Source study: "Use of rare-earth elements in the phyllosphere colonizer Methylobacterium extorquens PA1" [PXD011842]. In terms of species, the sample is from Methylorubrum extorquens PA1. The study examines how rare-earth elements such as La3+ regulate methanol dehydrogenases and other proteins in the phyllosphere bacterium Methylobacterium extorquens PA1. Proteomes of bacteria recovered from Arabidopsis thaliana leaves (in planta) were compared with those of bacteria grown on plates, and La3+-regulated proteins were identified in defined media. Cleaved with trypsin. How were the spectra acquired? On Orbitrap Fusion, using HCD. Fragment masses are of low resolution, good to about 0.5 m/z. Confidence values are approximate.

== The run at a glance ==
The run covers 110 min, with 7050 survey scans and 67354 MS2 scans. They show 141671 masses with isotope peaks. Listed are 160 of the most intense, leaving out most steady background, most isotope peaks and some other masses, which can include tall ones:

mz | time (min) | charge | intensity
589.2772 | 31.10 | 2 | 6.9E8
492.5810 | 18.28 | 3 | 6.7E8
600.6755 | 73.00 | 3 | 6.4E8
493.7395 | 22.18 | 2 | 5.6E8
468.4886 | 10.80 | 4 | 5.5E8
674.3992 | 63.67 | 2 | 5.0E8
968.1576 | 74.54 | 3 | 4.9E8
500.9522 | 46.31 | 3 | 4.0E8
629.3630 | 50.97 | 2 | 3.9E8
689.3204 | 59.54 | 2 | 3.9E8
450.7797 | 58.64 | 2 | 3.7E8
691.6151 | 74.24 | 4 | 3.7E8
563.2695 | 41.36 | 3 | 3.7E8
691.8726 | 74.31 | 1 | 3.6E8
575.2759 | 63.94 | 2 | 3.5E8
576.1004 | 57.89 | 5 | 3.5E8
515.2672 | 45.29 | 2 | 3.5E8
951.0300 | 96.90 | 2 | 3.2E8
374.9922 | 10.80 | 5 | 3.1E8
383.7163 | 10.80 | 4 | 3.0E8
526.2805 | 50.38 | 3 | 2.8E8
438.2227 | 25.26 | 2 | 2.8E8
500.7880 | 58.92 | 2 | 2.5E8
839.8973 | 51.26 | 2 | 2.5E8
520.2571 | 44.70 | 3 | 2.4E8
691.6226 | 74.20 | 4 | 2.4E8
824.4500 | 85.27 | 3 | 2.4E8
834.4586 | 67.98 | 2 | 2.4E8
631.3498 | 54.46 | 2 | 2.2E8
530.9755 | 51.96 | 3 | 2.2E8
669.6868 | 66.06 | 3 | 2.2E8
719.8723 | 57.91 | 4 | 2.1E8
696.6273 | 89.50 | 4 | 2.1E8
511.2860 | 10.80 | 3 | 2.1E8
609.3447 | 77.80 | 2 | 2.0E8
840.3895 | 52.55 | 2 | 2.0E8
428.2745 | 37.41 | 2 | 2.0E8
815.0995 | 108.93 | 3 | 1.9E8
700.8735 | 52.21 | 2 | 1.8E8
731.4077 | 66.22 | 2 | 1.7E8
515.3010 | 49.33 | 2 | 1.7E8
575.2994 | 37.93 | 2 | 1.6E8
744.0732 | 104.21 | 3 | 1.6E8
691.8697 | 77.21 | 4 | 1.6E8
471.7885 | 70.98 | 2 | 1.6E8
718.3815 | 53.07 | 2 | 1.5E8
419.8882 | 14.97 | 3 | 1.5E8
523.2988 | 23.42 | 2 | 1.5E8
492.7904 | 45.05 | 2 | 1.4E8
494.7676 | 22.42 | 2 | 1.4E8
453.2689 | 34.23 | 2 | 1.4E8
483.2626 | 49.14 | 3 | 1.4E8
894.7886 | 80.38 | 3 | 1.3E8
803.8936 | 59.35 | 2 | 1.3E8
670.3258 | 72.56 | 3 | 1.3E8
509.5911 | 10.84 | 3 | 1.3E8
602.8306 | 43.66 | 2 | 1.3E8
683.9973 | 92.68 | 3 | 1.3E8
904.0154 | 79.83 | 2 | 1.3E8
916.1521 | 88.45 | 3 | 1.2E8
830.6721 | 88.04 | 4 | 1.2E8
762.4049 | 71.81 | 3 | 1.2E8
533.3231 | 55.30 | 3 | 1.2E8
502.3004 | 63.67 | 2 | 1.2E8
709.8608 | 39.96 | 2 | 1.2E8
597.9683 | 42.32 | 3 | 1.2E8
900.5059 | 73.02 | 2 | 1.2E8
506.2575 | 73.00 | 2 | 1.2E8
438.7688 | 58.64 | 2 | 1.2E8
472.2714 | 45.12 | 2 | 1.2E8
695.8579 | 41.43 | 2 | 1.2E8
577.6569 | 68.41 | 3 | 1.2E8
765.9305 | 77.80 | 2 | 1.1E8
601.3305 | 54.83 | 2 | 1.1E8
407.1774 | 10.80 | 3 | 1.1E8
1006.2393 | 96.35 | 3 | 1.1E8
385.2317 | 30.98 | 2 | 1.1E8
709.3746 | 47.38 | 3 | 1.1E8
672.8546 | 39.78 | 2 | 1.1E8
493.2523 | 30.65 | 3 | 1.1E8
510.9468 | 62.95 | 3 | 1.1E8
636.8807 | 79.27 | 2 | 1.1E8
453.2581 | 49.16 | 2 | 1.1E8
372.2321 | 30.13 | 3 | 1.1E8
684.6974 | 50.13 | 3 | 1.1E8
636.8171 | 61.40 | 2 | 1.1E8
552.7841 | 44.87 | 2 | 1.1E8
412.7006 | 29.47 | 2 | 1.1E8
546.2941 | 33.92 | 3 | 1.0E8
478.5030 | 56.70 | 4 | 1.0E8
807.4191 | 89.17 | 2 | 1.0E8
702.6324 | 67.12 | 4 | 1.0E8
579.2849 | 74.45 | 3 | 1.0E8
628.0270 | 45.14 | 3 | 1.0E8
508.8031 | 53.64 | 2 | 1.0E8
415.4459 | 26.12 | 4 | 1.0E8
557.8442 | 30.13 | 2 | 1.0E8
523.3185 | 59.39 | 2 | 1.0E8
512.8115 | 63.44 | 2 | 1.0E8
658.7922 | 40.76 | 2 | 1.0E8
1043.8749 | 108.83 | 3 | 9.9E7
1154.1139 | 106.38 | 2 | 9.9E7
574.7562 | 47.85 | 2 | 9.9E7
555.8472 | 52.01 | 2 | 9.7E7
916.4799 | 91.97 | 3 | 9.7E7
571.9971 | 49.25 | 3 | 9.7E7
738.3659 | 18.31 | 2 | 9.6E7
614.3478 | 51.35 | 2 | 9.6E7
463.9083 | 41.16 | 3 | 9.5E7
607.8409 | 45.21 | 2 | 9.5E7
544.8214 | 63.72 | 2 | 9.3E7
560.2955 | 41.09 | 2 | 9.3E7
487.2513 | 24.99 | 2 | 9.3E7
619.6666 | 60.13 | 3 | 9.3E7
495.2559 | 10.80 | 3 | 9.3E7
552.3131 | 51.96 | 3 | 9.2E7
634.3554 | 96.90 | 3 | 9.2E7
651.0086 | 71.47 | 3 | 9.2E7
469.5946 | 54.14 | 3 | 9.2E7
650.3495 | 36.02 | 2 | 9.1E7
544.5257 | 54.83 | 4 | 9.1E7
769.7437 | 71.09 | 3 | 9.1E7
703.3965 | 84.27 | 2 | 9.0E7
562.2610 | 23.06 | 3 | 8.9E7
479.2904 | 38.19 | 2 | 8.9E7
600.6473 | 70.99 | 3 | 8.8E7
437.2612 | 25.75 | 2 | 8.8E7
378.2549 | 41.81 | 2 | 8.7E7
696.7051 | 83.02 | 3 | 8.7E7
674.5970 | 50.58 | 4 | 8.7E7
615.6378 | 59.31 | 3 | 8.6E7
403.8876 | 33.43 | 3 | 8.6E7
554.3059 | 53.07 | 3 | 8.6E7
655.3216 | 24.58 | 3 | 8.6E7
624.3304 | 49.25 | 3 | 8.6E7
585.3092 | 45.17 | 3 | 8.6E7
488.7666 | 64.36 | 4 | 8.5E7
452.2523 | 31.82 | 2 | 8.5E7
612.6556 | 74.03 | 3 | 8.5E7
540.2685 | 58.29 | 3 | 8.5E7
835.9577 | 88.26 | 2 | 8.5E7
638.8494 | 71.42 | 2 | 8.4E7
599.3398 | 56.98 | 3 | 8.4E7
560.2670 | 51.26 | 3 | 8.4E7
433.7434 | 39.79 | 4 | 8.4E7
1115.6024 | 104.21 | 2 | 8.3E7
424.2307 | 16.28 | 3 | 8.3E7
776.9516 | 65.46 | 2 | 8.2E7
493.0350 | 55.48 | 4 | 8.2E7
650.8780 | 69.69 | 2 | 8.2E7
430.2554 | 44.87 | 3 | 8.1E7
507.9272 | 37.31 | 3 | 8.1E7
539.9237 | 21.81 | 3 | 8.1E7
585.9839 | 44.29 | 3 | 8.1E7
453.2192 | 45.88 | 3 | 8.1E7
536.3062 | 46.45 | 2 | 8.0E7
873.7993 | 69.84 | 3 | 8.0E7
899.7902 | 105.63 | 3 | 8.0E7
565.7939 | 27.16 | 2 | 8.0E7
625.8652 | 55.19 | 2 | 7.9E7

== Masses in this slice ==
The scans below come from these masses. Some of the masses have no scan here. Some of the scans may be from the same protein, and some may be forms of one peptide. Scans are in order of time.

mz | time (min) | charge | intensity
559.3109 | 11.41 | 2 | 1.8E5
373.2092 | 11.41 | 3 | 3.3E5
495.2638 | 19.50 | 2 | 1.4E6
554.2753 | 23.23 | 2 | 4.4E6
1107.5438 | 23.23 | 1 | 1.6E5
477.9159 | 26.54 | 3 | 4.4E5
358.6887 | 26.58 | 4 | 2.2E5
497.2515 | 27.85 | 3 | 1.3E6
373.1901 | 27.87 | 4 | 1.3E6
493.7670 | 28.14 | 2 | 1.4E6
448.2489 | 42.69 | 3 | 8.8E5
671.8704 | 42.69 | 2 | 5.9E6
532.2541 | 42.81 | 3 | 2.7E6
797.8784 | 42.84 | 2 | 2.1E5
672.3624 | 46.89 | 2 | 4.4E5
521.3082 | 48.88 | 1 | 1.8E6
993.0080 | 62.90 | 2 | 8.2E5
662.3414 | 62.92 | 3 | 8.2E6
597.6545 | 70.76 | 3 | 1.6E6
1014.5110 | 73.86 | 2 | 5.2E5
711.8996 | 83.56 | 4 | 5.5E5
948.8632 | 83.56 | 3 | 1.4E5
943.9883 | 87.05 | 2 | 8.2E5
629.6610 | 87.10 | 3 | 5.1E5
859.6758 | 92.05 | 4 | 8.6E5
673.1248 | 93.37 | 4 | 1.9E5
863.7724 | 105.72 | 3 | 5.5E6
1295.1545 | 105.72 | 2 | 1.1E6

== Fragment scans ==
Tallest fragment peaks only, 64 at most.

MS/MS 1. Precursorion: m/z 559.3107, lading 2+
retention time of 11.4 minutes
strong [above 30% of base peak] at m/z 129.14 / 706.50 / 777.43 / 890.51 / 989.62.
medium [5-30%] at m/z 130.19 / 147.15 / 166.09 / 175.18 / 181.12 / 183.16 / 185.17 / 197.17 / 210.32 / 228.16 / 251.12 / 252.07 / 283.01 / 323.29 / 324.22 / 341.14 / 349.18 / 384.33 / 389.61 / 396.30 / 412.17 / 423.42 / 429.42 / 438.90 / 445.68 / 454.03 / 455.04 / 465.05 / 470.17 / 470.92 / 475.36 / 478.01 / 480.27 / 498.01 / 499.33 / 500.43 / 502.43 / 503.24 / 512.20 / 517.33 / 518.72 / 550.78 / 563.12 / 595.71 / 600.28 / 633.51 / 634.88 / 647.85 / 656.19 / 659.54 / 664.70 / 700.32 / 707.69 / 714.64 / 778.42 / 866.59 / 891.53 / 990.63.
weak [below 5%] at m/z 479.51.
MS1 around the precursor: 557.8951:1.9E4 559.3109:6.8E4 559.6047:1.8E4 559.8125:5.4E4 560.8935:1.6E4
Proposed sequence: KVIAAC(+57.02)GGSVR [0.99]
Labelled peaks: [(175.18, "y1"), (210.32, "b2-H2O"), (228.16, "b2"), (323.29, "b3-H2O"), (324.22, "b3-NH3"), (341.14, "b3"), (384.33, "a4"), (412.17, "b4"), (475.36, "y5"), (700.32, "b7"), (706.50, "y7"), (707.69, "y7 isotope"), (777.43, "y8"), (778.42, "y8 isotope"), (890.51, "y9"), (891.53, "y9 isotope"), (989.62, "y10"), (990.63, "y10 isotope")]

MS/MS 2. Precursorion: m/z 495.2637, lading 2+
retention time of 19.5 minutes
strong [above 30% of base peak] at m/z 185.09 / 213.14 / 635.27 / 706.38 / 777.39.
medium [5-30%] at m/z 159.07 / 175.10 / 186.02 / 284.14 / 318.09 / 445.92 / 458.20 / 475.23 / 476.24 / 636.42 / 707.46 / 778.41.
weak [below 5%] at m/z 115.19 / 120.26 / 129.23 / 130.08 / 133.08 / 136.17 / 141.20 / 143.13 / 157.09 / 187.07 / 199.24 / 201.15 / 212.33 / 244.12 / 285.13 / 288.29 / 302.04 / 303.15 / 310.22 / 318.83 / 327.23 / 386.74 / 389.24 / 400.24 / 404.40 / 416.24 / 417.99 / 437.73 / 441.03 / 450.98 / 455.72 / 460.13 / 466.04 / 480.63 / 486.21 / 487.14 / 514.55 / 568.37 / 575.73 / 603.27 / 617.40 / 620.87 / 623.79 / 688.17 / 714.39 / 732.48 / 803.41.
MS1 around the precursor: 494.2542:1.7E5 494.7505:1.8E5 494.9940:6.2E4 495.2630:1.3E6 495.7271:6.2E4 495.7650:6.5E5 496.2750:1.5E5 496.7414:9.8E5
Against scan 1, the neutral mass is about 128.09 Da lighter. Recurring here: scan 1's y1, y5, y7 and y8. Moved by the same mass: that scan's b3 to 213.14 (b2 here), b4 to 284.14 (b3 here).
Proposed sequence: VIAAC(+57.02)GGSVR [0.99]
Labelled peaks: [(157.09, "y1-H2O"), (175.10, "y1"), (185.09, "a2"), (213.14, "b2"), (284.14, "b3"), (318.09, "y6++"), (327.23, "a4"), (400.24, "y4-H2O"), (458.20, "y5-NH3"), (475.23, "y5"), (476.24, "y5 isotope"), (635.27, "y6"), (636.42, "y6 isotope"), (706.38, "y7"), (707.46, "y7 isotope"), (777.39, "y8"), (778.41, "y8 isotope")]

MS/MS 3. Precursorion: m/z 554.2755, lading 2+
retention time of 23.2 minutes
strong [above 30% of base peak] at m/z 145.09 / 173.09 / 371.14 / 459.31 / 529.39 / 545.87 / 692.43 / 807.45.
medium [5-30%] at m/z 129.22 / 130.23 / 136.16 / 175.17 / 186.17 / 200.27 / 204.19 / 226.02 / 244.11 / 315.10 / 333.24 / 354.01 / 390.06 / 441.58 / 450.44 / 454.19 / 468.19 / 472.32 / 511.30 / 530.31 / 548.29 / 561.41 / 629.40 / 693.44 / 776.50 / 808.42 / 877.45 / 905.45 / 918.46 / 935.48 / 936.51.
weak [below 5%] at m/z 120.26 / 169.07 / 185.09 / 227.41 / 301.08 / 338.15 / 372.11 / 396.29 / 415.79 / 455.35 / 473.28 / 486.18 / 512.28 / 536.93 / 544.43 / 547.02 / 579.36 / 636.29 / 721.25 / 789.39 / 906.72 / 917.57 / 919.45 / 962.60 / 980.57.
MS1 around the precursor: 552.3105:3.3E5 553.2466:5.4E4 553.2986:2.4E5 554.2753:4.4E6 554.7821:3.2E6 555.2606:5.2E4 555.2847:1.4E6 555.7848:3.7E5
Proposed sequence: TAQDYGTPVR [0.99]
Labelled peaks: [(136.16, "Imm-Y"), (145.09, "a2"), (173.09, "b2"), (175.17, "y1"), (301.08, "b3"), (371.14, "y3"), (372.11, "y3 isotope"), (459.31, "y8-H2O++"), (468.19, "y8++"), (472.32, "y4"), (473.28, "y4 isotope"), (511.30, "y5-H2O"), (529.39, "y5"), (530.31, "y5 isotope"), (561.41, "b5-H2O"), (579.36, "b5"), (636.29, "b6"), (692.43, "y6"), (693.44, "y6 isotope"), (789.39, "y7-H2O"), (807.45, "y7"), (808.42, "y7 isotope"), (905.45, "a9"), (917.57, "y8-H2O"), (918.46, "y8-NH3"), (919.45, "y8-NH3 isotope"), (935.48, "y8"), (936.51, "y8 isotope")]

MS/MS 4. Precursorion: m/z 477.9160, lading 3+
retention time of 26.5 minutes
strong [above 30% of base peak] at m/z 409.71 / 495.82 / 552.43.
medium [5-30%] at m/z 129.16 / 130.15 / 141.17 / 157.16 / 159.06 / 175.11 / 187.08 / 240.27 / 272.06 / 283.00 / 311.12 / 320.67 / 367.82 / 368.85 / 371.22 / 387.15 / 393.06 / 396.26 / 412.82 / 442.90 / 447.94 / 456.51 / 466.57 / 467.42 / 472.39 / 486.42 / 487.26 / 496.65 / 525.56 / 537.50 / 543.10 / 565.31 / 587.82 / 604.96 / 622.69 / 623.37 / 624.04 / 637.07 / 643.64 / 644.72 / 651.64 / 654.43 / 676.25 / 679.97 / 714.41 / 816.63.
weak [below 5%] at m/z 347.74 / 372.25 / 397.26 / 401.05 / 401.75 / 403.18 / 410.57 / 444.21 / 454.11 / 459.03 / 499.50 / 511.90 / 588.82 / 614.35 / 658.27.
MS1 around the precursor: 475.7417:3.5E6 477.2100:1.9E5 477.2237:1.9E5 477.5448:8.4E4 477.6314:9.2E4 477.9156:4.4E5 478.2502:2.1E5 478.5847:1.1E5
Proposed sequence: EGAAIGDFKRPDR [0.99]
Labelled peaks: [(157.16, "y1-H2O"), (159.06, "a2"), (175.11, "y1"), (187.08, "b2"), (311.12, "b4-H2O"), (368.85, "y9+++"), (387.15, "y3"), (409.71, "y6++"), (495.82, "y8++"), (552.43, "y9++"), (587.82, "y10++"), (623.37, "y11++")]

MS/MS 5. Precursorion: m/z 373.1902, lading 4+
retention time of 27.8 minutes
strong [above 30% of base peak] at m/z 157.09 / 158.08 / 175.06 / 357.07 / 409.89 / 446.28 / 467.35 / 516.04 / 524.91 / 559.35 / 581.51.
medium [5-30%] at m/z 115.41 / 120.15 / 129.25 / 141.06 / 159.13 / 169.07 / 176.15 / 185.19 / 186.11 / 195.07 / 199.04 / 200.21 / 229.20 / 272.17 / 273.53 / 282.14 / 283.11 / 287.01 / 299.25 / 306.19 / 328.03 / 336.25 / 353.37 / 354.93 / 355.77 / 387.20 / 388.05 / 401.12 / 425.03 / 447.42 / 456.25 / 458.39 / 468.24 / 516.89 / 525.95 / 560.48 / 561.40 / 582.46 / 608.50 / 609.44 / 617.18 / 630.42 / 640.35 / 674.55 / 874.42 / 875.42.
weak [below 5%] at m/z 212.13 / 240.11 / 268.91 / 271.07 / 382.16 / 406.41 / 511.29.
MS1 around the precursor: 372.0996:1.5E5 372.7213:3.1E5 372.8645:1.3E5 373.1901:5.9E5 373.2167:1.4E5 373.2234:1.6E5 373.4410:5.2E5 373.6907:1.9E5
Proposed sequence: EGAAIDDFKRPDR [0.99]
Labelled peaks: [(120.15, "Imm-F"), (157.09, "y1-H2O"), (169.07, "b2-H2O"), (175.06, "y1"), (240.11, "b3-H2O"), (272.17, "y2-H2O or y4++"), (336.25, "y5++"), (387.20, "y3"), (409.89, "y6++"), (458.39, "y7-H2O++"), (467.35, "y7++"), (524.91, "y8++"), (581.51, "y9++"), (617.18, "y10++")]

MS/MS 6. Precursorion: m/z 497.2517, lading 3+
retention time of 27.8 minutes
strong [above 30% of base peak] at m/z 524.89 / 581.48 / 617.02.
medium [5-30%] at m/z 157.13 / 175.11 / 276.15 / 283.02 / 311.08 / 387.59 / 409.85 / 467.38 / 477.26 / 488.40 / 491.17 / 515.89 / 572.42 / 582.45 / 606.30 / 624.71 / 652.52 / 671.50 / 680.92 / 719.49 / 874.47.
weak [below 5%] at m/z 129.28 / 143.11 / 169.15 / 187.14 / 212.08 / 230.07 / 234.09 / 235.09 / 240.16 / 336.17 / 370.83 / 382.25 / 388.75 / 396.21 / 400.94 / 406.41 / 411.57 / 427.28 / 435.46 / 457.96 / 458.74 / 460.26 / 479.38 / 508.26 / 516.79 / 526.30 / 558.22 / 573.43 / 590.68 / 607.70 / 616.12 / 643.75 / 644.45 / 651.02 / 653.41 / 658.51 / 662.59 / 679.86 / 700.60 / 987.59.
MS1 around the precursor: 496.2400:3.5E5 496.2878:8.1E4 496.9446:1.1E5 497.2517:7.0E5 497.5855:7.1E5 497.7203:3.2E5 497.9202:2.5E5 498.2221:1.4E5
Same neutral mass as scan 5, at another charge and at about the same time. Shared peaks include scan 5's y1, y6++, y7++, y8++, y9++ and y10++.
Proposed sequence: EGAAIDDFKRPDR [0.99]
Labelled peaks: [(169.15, "b2-H2O"), (175.11, "y1"), (187.14, "b2"), (240.16, "b3-H2O"), (311.08, "b4-H2O"), (409.85, "y6++"), (467.38, "y7++"), (515.89, "y8-H2O++"), (524.89, "y8++"), (572.42, "y9-H2O++"), (581.48, "y9++"), (617.02, "y10++"), (652.52, "y11++"), (658.51, "b12++"), (671.50, "y5"), (680.92, "y12++")]

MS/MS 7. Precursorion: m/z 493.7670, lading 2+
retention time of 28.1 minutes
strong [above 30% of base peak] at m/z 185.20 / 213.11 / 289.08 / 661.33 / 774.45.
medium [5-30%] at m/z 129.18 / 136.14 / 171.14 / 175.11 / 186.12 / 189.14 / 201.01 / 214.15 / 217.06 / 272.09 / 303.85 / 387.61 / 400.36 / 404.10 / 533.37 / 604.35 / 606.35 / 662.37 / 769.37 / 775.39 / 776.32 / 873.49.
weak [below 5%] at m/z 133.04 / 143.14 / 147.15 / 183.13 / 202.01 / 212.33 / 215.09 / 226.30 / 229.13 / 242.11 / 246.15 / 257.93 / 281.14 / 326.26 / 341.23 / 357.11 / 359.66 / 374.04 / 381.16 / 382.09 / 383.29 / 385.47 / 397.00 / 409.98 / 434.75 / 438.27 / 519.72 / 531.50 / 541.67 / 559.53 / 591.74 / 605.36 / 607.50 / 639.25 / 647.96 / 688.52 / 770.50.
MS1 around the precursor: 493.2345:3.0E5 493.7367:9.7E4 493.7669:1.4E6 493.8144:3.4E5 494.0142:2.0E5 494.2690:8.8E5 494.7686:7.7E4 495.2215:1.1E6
Proposed sequence: IVIGAEDNR [0.99]
Labelled peaks: [(175.11, "y1"), (185.20, "a2"), (213.11, "b2"), (289.08, "y2"), (326.26, "b3"), (387.61, "y7++"), (404.10, "y3"), (533.37, "y4"), (604.35, "y5"), (605.36, "y5 isotope"), (661.33, "y6"), (662.37, "y6 isotope"), (774.45, "y7"), (775.39, "y7 isotope"), (873.49, "y8")]

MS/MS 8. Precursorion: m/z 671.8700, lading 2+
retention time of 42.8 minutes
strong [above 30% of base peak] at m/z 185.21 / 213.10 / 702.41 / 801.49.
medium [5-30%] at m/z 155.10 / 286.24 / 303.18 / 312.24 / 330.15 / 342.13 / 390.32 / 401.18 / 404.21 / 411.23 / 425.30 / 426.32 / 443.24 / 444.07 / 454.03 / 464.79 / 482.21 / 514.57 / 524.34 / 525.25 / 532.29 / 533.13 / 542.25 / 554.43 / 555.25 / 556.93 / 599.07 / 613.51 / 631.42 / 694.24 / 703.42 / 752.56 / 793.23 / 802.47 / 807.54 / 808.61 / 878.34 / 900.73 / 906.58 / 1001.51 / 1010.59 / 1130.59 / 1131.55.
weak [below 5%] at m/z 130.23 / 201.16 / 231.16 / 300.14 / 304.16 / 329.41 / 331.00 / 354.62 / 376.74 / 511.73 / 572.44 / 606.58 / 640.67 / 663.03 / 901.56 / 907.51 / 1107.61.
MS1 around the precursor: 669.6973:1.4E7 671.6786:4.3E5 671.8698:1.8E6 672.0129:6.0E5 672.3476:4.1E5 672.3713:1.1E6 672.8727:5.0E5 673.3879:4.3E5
Proposed sequence: IVETVVAVNDQR [0.99]
Labelled peaks: [(185.21, "a2"), (213.10, "b2"), (286.24, "y2-NH3"), (303.18, "y2"), (342.13, "b3"), (401.18, "y3-NH3 or y7++"), (425.30, "b4-H2O"), (426.32, "b4-H2O isotope"), (443.24, "b4"), (444.07, "b4 isotope"), (524.34, "b5-H2O"), (525.25, "b5-H2O isotope"), (532.29, "y4"), (533.13, "y4 isotope"), (542.25, "b5"), (631.42, "y5"), (663.03, "precursor-H2O++"), (702.41, "y6"), (703.42, "y6 isotope"), (801.49, "y7"), (802.47, "y7 isotope"), (900.73, "y8"), (901.56, "y8 isotope"), (1001.51, "y9"), (1130.59, "y10"), (1131.55, "y10 isotope")]

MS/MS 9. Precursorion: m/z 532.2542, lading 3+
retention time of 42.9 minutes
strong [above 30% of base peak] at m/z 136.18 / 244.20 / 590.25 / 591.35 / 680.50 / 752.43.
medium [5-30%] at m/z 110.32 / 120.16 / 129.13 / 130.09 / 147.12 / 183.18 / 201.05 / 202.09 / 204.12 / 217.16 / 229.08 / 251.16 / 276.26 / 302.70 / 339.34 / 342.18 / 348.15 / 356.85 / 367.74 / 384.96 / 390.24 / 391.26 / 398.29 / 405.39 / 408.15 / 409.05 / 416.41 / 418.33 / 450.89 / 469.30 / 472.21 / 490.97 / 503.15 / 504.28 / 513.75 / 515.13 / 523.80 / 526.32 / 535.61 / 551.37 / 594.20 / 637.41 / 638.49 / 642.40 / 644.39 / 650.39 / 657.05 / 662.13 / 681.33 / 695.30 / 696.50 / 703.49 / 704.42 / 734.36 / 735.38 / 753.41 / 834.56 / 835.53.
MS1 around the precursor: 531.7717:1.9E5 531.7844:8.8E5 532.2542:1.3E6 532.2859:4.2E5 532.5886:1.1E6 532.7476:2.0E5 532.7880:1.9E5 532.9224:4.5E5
Proposed sequence: FLHAGPGYGGSC(+57.02)FPK [0.99]
Labelled peaks: [(120.16, "Imm-F"), (129.13, "y1-H2O"), (136.18, "Imm-Y"), (147.12, "y1"), (244.20, "y2"), (276.26, "y4++"), (348.15, "y6++"), (391.26, "y3"), (398.29, "b3"), (450.89, "b9++"), (469.30, "b4"), (513.75, "b11-H2O++"), (526.32, "b5"), (535.61, "y10++"), (551.37, "y4"), (680.50, "b7"), (681.33, "b7 isotope"), (695.30, "y6"), (752.43, "y7"), (753.41, "y7 isotope")]

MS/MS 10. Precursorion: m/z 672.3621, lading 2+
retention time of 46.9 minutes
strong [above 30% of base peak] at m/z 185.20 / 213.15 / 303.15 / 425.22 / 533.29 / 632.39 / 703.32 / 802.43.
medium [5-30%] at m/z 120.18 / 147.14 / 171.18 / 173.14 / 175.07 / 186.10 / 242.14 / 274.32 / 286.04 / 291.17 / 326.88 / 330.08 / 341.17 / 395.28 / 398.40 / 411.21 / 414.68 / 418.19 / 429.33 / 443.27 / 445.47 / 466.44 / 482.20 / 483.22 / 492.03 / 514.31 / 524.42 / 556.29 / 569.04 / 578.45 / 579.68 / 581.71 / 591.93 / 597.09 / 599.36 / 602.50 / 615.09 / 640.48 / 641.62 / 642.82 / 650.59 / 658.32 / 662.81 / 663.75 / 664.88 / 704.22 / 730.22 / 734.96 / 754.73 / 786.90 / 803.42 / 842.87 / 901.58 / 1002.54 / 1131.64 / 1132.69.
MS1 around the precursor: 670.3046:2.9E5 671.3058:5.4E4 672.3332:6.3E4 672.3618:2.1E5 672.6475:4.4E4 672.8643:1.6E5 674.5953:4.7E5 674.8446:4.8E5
Against scan 8, the neutral mass is about 0.98 Da heavier. Recurring here: that scan's b2, b4 and y2.
Proposed sequence: IVETVVAVN(+0.98)DQR [0.99]
Labelled peaks: [(175.07, "y1"), (185.20, "a2"), (213.15, "b2"), (303.15, "y2"), (418.19, "y3"), (425.22, "b4-H2O"), (443.27, "b4"), (514.31, "a5"), (524.42, "b5-H2O"), (533.29, "y4"), (632.39, "y5"), (703.32, "y6"), (704.22, "y6 isotope"), (802.43, "y7"), (803.42, "y7 isotope"), (901.58, "y8"), (1002.54, "y9"), (1131.64, "y10")]

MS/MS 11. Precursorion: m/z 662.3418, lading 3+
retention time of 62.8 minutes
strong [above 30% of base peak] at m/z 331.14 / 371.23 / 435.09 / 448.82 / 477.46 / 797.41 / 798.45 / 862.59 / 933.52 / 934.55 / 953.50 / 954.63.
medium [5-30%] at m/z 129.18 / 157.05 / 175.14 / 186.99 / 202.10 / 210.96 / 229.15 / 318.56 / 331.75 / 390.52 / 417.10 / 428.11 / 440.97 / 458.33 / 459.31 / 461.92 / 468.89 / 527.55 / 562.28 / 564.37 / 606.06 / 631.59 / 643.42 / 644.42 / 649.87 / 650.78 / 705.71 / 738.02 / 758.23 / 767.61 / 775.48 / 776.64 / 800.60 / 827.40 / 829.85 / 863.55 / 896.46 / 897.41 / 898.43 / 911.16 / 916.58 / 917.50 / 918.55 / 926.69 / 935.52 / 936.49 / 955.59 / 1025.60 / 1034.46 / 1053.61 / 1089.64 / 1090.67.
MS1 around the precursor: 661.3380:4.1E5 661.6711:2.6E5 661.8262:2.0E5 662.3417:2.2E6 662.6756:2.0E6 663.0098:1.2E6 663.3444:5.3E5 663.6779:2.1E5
Proposed sequence: EARPDIDVGVASNPEFLR [0.99]
Labelled peaks: [(175.14, "y1"), (331.14, "y5++"), (448.82, "b8++"), (477.46, "b9++"), (562.28, "b11++"), (564.37, "y4"), (606.06, "b12++"), (643.42, "y5-H2O or y12-H2O++"), (644.42, "y5-NH3"), (775.48, "y6"), (776.64, "y6 isotope"), (797.41, "b7"), (798.45, "b7 isotope"), (862.59, "y7"), (863.55, "y7 isotope"), (896.46, "b8"), (933.52, "y8"), (953.50, "b9"), (954.63, "b9 isotope"), (1089.64, "y10")]

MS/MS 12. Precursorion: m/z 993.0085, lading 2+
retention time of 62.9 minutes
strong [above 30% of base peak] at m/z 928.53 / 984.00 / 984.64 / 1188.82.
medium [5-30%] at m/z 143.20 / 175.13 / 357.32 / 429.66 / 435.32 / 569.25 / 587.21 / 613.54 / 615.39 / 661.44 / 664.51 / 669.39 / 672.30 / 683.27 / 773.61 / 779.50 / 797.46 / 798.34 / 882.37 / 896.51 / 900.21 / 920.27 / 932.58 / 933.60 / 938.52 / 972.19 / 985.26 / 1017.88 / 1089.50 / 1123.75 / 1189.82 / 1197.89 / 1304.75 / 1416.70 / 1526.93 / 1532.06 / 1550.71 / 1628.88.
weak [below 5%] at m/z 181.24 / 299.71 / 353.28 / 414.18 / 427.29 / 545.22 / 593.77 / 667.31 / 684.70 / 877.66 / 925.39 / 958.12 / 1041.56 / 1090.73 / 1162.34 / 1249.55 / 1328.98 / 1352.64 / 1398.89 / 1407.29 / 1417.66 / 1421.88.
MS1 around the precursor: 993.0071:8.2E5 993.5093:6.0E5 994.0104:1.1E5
The same neutral mass as scan 11, at another charge and at about the same time. Recurring here: that scan's b7, b8, y1 and y10.
Proposed sequence: EARPDIDVGVASNPEFLR [0.99]
Labelled peaks: [(175.13, "y1"), (357.32, "b3"), (435.32, "y3"), (569.25, "b5"), (661.44, "y5"), (664.51, "b6-H2O"), (779.50, "b7-H2O"), (797.46, "b7"), (798.34, "b7 isotope"), (896.51, "b8"), (928.53, "y17++"), (984.00, "precursor-H2O++"), (1089.50, "y10"), (1123.75, "b11"), (1188.82, "y11"), (1189.82, "y11 isotope"), (1398.89, "y13-H2O"), (1416.70, "y13"), (1417.66, "y13 isotope"), (1421.88, "b14"), (1532.06, "y14"), (1550.71, "b15"), (1628.88, "y15")]

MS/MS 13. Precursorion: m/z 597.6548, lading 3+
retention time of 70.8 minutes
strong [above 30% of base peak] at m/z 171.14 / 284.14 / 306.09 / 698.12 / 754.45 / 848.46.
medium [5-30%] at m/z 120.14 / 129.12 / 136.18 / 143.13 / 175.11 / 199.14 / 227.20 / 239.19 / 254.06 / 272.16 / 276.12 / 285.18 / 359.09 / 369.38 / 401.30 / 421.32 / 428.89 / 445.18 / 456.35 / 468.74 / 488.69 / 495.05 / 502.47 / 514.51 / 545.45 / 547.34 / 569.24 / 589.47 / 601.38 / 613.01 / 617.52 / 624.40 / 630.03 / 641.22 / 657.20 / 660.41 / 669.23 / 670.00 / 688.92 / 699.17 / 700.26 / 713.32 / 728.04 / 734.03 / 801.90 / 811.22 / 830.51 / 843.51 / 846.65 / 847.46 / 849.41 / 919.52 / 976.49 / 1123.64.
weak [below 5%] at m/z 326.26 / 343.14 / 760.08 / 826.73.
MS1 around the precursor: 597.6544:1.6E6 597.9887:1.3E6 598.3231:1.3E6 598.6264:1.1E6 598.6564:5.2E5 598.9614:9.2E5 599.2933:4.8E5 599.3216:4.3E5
Proposed sequence: VALLGLTFKPNTDDMR [0.99]
Labelled peaks: [(120.14, "Imm-F"), (143.13, "a2"), (171.14, "b2"), (175.11, "y1"), (199.14, "b4++"), (284.14, "b3"), (306.09, "y2"), (369.38, "a4 or y9-H2O+++"), (421.32, "y3"), (488.69, "y8++"), (613.01, "y10++"), (660.41, "y11-H2O++"), (669.23, "y11++"), (688.92, "y12-H2O++"), (698.12, "y12++"), (754.45, "y13++"), (811.22, "y14++"), (830.51, "y7-H2O"), (846.65, "y15++"), (848.46, "y7"), (849.41, "y7 isotope"), (976.49, "y8"), (1123.64, "y9")]

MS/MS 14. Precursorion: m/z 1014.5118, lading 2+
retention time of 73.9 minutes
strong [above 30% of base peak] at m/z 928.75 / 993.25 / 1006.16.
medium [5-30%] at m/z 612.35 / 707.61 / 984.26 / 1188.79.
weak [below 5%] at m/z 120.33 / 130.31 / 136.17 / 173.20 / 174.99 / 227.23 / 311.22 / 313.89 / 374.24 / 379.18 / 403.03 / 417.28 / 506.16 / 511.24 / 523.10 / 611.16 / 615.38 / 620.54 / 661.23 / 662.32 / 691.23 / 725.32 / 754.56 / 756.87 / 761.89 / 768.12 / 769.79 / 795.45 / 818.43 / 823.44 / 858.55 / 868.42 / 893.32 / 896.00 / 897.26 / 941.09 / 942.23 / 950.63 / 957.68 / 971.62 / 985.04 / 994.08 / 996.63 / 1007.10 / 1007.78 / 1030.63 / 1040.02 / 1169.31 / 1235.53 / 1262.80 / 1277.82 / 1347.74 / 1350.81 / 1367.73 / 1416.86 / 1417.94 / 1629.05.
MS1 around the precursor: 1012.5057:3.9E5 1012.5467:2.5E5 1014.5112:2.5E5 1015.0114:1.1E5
Compared with scan 12, this peptide measures about 43.01 Da heavier. Shared peaks include scan 12's y11, y13, y15 and y17++. Moved by the same mass: scan 12's b5 to 612.35.
Proposed sequence: (+43.01)-EARPDIDVGVASNPEFLR [0.85]
Labelled peaks: [(120.33, "Imm-F"), (173.20, "b1"), (417.28, "y3-H2O"), (612.35, "b5"), (707.61, "b6-H2O"), (725.32, "b6"), (823.44, "b7-NH3"), (928.75, "y17++"), (996.63, "b9"), (1188.79, "y11"), (1350.81, "b13-NH3"), (1367.73, "b13"), (1416.86, "y13"), (1417.94, "y13 isotope"), (1629.05, "y15")]

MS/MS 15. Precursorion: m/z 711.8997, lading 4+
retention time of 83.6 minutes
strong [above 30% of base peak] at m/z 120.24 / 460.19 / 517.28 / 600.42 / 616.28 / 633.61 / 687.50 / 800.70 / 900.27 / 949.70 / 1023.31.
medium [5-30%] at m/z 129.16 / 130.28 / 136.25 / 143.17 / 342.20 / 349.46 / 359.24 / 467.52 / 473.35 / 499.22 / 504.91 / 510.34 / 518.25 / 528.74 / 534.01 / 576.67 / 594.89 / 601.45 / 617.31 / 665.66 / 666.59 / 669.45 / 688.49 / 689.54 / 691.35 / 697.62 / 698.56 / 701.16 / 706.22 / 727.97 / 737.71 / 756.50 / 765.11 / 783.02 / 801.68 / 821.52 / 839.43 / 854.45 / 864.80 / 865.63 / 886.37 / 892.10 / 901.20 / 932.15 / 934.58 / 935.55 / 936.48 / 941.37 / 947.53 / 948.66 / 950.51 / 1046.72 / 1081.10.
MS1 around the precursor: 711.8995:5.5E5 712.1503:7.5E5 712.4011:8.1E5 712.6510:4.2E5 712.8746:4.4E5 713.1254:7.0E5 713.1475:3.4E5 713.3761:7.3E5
Proposed sequence: RLTFSTDLKPAVAQAQAVFIAVGTPSR [0.99]
Labelled peaks: [(120.24, "Imm-F"), (129.16, "a1"), (342.20, "y3-NH3"), (359.24, "y3"), (460.19, "y4"), (499.22, "y5-H2O"), (517.28, "y5"), (600.42, "b17+++"), (616.28, "y6"), (617.31, "y6 isotope"), (633.61, "b18+++"), (665.66, "b12++"), (669.45, "y7-H2O or y20-H2O+++"), (687.50, "y7"), (688.49, "y7 isotope"), (701.16, "b13++"), (706.22, "b6"), (765.11, "b14++"), (800.70, "b15++ or y8"), (821.52, "b7"), (864.80, "b16++"), (892.10, "y18++"), (900.27, "b17++"), (934.58, "b8"), (935.55, "b8 isotope"), (947.53, "y9"), (948.66, "y9 isotope"), (949.70, "b18++"), (1023.31, "b19++"), (1046.72, "y10")]

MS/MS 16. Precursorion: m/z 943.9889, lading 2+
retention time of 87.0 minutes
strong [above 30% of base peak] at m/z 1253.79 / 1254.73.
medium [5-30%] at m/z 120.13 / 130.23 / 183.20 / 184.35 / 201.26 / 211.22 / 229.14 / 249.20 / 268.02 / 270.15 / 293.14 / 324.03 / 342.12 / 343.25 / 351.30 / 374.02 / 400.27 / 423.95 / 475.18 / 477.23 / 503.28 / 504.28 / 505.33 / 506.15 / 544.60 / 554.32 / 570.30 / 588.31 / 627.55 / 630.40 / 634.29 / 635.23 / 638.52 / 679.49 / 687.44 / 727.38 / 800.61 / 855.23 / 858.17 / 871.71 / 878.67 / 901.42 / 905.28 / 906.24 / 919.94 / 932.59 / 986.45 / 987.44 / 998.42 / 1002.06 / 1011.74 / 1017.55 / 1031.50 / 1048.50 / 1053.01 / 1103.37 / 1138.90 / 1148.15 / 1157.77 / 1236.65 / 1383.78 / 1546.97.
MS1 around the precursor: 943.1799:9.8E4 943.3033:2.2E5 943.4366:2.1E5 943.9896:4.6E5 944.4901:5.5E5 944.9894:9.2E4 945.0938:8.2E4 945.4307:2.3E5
Proposed sequence: MPIYEPGLDALVAENVR [0.99]
Labelled peaks: [(201.26, "a2"), (211.22, "b2-H2O"), (229.14, "b2"), (342.12, "b3"), (477.23, "a4"), (505.33, "b4"), (506.15, "b4 isotope"), (570.30, "y5-H2O"), (588.31, "y5"), (627.55, "y12++"), (634.29, "b5"), (635.23, "b5 isotope"), (687.44, "y6"), (800.61, "y7"), (871.71, "y8"), (878.67, "y16++"), (901.42, "b8"), (986.45, "y9"), (998.42, "b9-H2O"), (1236.65, "y12-NH3"), (1253.79, "y12")]

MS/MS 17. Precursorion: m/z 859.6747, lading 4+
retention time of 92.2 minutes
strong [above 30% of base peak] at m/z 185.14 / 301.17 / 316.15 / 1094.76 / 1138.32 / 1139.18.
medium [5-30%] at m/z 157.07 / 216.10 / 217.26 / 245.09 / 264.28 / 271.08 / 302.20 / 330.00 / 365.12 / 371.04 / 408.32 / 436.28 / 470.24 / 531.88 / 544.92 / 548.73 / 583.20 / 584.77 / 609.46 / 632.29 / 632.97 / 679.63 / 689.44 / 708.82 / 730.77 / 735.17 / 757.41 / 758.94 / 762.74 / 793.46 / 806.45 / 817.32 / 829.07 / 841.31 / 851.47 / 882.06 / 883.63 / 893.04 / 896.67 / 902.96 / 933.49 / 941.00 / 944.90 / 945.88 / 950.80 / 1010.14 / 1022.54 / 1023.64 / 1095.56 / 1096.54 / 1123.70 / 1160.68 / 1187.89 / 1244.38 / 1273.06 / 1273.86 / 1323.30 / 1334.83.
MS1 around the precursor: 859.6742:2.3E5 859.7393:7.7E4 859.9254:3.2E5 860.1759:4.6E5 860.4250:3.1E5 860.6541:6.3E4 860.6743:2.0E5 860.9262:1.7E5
Proposed sequence: IAMIGSGYVGLVSGAC(+57.02)LADFGHEVVC(+57.02)IDKDPGK [0.90]
Labelled peaks: [(157.07, "a2"), (185.14, "b2"), (301.17, "y3"), (316.15, "b3"), (793.46, "b8"), (882.06, "y25+++"), (950.80, "y17++"), (1094.76, "y20++"), (1138.32, "y21++"), (1187.89, "y22++"), (1244.38, "y23++"), (1273.06, "y24++")]

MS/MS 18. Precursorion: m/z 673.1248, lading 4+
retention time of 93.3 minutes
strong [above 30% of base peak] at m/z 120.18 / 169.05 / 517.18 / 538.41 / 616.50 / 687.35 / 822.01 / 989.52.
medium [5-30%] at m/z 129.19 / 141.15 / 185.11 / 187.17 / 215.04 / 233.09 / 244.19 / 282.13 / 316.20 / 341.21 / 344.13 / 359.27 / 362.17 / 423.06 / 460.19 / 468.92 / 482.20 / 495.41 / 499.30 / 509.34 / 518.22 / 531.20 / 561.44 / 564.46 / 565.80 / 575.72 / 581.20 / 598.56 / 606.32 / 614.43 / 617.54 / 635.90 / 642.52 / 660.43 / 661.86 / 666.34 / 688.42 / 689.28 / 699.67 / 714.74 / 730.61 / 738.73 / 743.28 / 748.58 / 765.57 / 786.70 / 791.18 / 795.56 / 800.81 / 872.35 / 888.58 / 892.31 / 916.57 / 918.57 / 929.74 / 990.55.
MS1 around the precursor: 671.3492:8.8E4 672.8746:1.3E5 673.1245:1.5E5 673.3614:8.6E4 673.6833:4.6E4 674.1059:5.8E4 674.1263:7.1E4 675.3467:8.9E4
Proposed sequence: LTFSTDLKPAVAQAQAVFIAVGTPSR picked at isotope +1 [0.90]
Labelled peaks: [(120.18, "Imm-F"), (187.17, "a2"), (215.04, "b2"), (244.19, "y2-H2O"), (341.21, "y3-H2O"), (359.27, "y3"), (362.17, "b3"), (460.19, "y4"), (499.30, "y5-H2O"), (517.18, "y5"), (518.22, "y5 isotope"), (616.50, "y6"), (617.54, "y6 isotope"), (687.35, "y7"), (688.42, "y7 isotope"), (786.70, "b15++"), (822.01, "b16++"), (888.58, "b8-H2O"), (892.31, "y18++")]

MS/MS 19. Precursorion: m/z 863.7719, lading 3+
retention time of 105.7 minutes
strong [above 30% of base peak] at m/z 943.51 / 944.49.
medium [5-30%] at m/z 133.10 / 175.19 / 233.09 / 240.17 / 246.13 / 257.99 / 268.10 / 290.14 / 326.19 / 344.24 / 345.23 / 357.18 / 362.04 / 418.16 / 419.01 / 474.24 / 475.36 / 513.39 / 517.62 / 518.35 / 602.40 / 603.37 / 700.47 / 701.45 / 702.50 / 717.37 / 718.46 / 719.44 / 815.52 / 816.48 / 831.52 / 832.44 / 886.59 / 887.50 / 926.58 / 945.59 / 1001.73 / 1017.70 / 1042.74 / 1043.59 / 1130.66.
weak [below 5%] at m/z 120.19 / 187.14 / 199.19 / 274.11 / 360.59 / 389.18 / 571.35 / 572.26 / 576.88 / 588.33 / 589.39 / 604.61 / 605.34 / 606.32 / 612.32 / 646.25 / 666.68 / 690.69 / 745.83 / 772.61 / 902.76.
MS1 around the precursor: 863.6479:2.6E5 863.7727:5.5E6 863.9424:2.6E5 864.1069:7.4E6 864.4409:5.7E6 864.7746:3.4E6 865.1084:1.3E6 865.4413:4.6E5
Proposed sequence: ITFINEIADLC(+57.02)EQVGANVQEVAR [0.99]
Labelled peaks: [(120.19, "Imm-F"), (175.19, "y1"), (187.14, "a2"), (246.13, "y2"), (344.24, "b3-H2O"), (345.23, "y3"), (474.24, "y4"), (571.35, "b5-H2O"), (576.88, "y11-H2O++"), (602.40, "y5"), (700.47, "b6-H2O"), (701.45, "y6"), (718.46, "b6"), (815.52, "y7"), (816.48, "y7 isotope"), (831.52, "b7"), (832.44, "b7 isotope"), (886.59, "y8"), (926.58, "y9-NH3"), (943.51, "y9"), (944.49, "y9 isotope"), (1017.70, "b9"), (1042.74, "y10"), (1043.59, "y10 isotope"), (1130.66, "b10")]

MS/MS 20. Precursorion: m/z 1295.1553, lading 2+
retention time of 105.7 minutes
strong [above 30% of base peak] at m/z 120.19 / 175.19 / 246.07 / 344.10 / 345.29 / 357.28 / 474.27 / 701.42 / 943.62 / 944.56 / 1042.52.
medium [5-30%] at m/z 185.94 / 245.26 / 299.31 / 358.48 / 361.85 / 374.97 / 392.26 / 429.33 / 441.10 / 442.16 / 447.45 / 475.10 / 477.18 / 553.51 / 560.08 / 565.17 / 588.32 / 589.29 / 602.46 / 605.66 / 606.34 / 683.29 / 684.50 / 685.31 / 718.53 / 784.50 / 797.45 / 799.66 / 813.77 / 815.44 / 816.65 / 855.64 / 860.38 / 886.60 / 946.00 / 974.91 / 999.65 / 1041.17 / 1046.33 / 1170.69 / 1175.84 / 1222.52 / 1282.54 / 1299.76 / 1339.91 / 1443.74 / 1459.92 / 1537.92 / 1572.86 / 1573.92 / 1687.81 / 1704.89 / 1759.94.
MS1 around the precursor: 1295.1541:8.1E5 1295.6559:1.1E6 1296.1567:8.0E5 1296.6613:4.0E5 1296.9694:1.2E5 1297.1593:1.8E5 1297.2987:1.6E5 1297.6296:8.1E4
Same neutral mass as scan 19, at another charge and at about the same time. Recurring here: scan 19's y2, y4, y5, y6, y7, y8, y9 and y10.
Proposed sequence: ITFINEIADLC(+57.02)EQVGANVQEVAR [0.99]
Labelled peaks: [(120.19, "Imm-F"), (175.19, "y1"), (246.07, "y2"), (344.10, "b3-H2O"), (447.45, "a4"), (474.27, "y4"), (602.46, "y5"), (684.50, "y6-NH3"), (701.42, "y6"), (718.53, "b6"), (797.45, "y7-H2O"), (815.44, "y7"), (886.60, "y8"), (943.62, "y9"), (999.65, "b9-H2O"), (1042.52, "y10"), (1170.69, "y11"), (1299.76, "y12"), (1459.92, "y13"), (1572.86, "y14"), (1573.92, "y14 isotope"), (1687.81, "y15")]

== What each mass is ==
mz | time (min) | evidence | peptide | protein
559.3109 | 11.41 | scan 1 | KVIAAC(+57.02)GGSVR | UDP-glucose 6-dehydrogenase (A0A1S1P0E5)
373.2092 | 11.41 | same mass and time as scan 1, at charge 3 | KVIAAC(+57.02)GGSVR | UDP-glucose 6-dehydrogenase (A0A1S1P0E5)
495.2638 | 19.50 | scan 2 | VIAAC(+57.02)GGSVR | UDP-glucose 6-dehydrogenase (A0A1S1P0E5)
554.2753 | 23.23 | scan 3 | TAQDYGTPVR | UDP-glucose 6-dehydrogenase (A0A1S1P0E5)
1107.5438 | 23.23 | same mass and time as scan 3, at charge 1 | TAQDYGTPVR | UDP-glucose 6-dehydrogenase (A0A1S1P0E5)
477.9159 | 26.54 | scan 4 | EGAAIGDFKRPDR | a variant or close relative of UDP-glucose 6-dehydrogenase (A0A1S1P0E5)
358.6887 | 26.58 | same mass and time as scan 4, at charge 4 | EGAAIGDFKRPDR | a variant or close relative of UDP-glucose 6-dehydrogenase (A0A1S1P0E5)
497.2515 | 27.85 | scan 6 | EGAAIDDFKRPDR | UDP-glucose 6-dehydrogenase (A0A1S1P0E5)
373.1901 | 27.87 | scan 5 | EGAAIDDFKRPDR | UDP-glucose 6-dehydrogenase (A0A1S1P0E5)
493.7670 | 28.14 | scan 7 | IVIGAEDNR | a variant or close relative of UDP-glucose 6-dehydrogenase (A0A1S1P0E5)
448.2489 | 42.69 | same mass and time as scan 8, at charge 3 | IVETVVAVNDQR | UDP-glucose 6-dehydrogenase (A0A1S1P0E5)
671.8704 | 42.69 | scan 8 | IVETVVAVNDQR | UDP-glucose 6-dehydrogenase (A0A1S1P0E5)
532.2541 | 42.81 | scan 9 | FLHAGPGYGGSC(+57.02)FPK | UDP-glucose 6-dehydrogenase (A0A1S1P0E5)
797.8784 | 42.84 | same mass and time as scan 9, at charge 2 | FLHAGPGYGGSC(+57.02)FPK | UDP-glucose 6-dehydrogenase (A0A1S1P0E5)
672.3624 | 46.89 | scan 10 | IVETVVAVN(+0.98)DQR | UDP-glucose 6-dehydrogenase (A0A1S1P0E5)
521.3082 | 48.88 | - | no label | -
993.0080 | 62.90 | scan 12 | EARPDIDVGVASNPEFLR | UDP-glucose 6-dehydrogenase (A0A1S1P0E5)
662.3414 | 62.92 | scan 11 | EARPDIDVGVASNPEFLR | UDP-glucose 6-dehydrogenase (A0A1S1P0E5)
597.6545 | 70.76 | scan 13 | VALLGLTFKPNTDDMR | UDP-glucose 6-dehydrogenase (A0A1S1P0E5)
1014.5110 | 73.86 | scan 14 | (+43.01)-EARPDIDVGVASNPEFLR | UDP-glucose 6-dehydrogenase (A0A1S1P0E5)
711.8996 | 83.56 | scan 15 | RLTFSTDLKPAVAQAQAVFIAVGTPSR | UDP-glucose 6-dehydrogenase (A0A1S1P0E5)
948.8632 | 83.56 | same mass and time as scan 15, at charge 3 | RLTFSTDLKPAVAQAQAVFIAVGTPSR | UDP-glucose 6-dehydrogenase (A0A1S1P0E5)
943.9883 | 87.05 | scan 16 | MPIYEPGLDALVAENVR | UDP-glucose 6-dehydrogenase (A0A1S1P0E5)
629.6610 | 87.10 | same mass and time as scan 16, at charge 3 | MPIYEPGLDALVAENVR | UDP-glucose 6-dehydrogenase (A0A1S1P0E5)
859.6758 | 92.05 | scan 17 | IAMIGSGYVGLVSGAC(+57.02)LADFGHEVVC(+57.02)IDKDPGK | UDP-glucose 6-dehydrogenase (A0A1S1P0E5)
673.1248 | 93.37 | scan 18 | LTFSTDLKPAVAQAQAVFIAVGTPSR picked at isotope +1 | UDP-glucose 6-dehydrogenase (A0A1S1P0E5)
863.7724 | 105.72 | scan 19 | ITFINEIADLC(+57.02)EQVGANVQEVAR | UDP-glucose 6-dehydrogenase (A0A1S1P0E5)
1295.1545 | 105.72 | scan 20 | ITFINEIADLC(+57.02)EQVGANVQEVAR | UDP-glucose 6-dehydrogenase (A0A1S1P0E5)

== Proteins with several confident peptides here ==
- Scans 1, 2, 3, 4, 5, 6, 7, 8, 9, 10, 11, 12, 13, 14, 15, 16, 17, 18, 19 and 20: 15 peptides of UDP-glucose 6-dehydrogenase (BK022_24125, A0A1S1P0E5, Methylorubrum extorquens) or of its close relatives.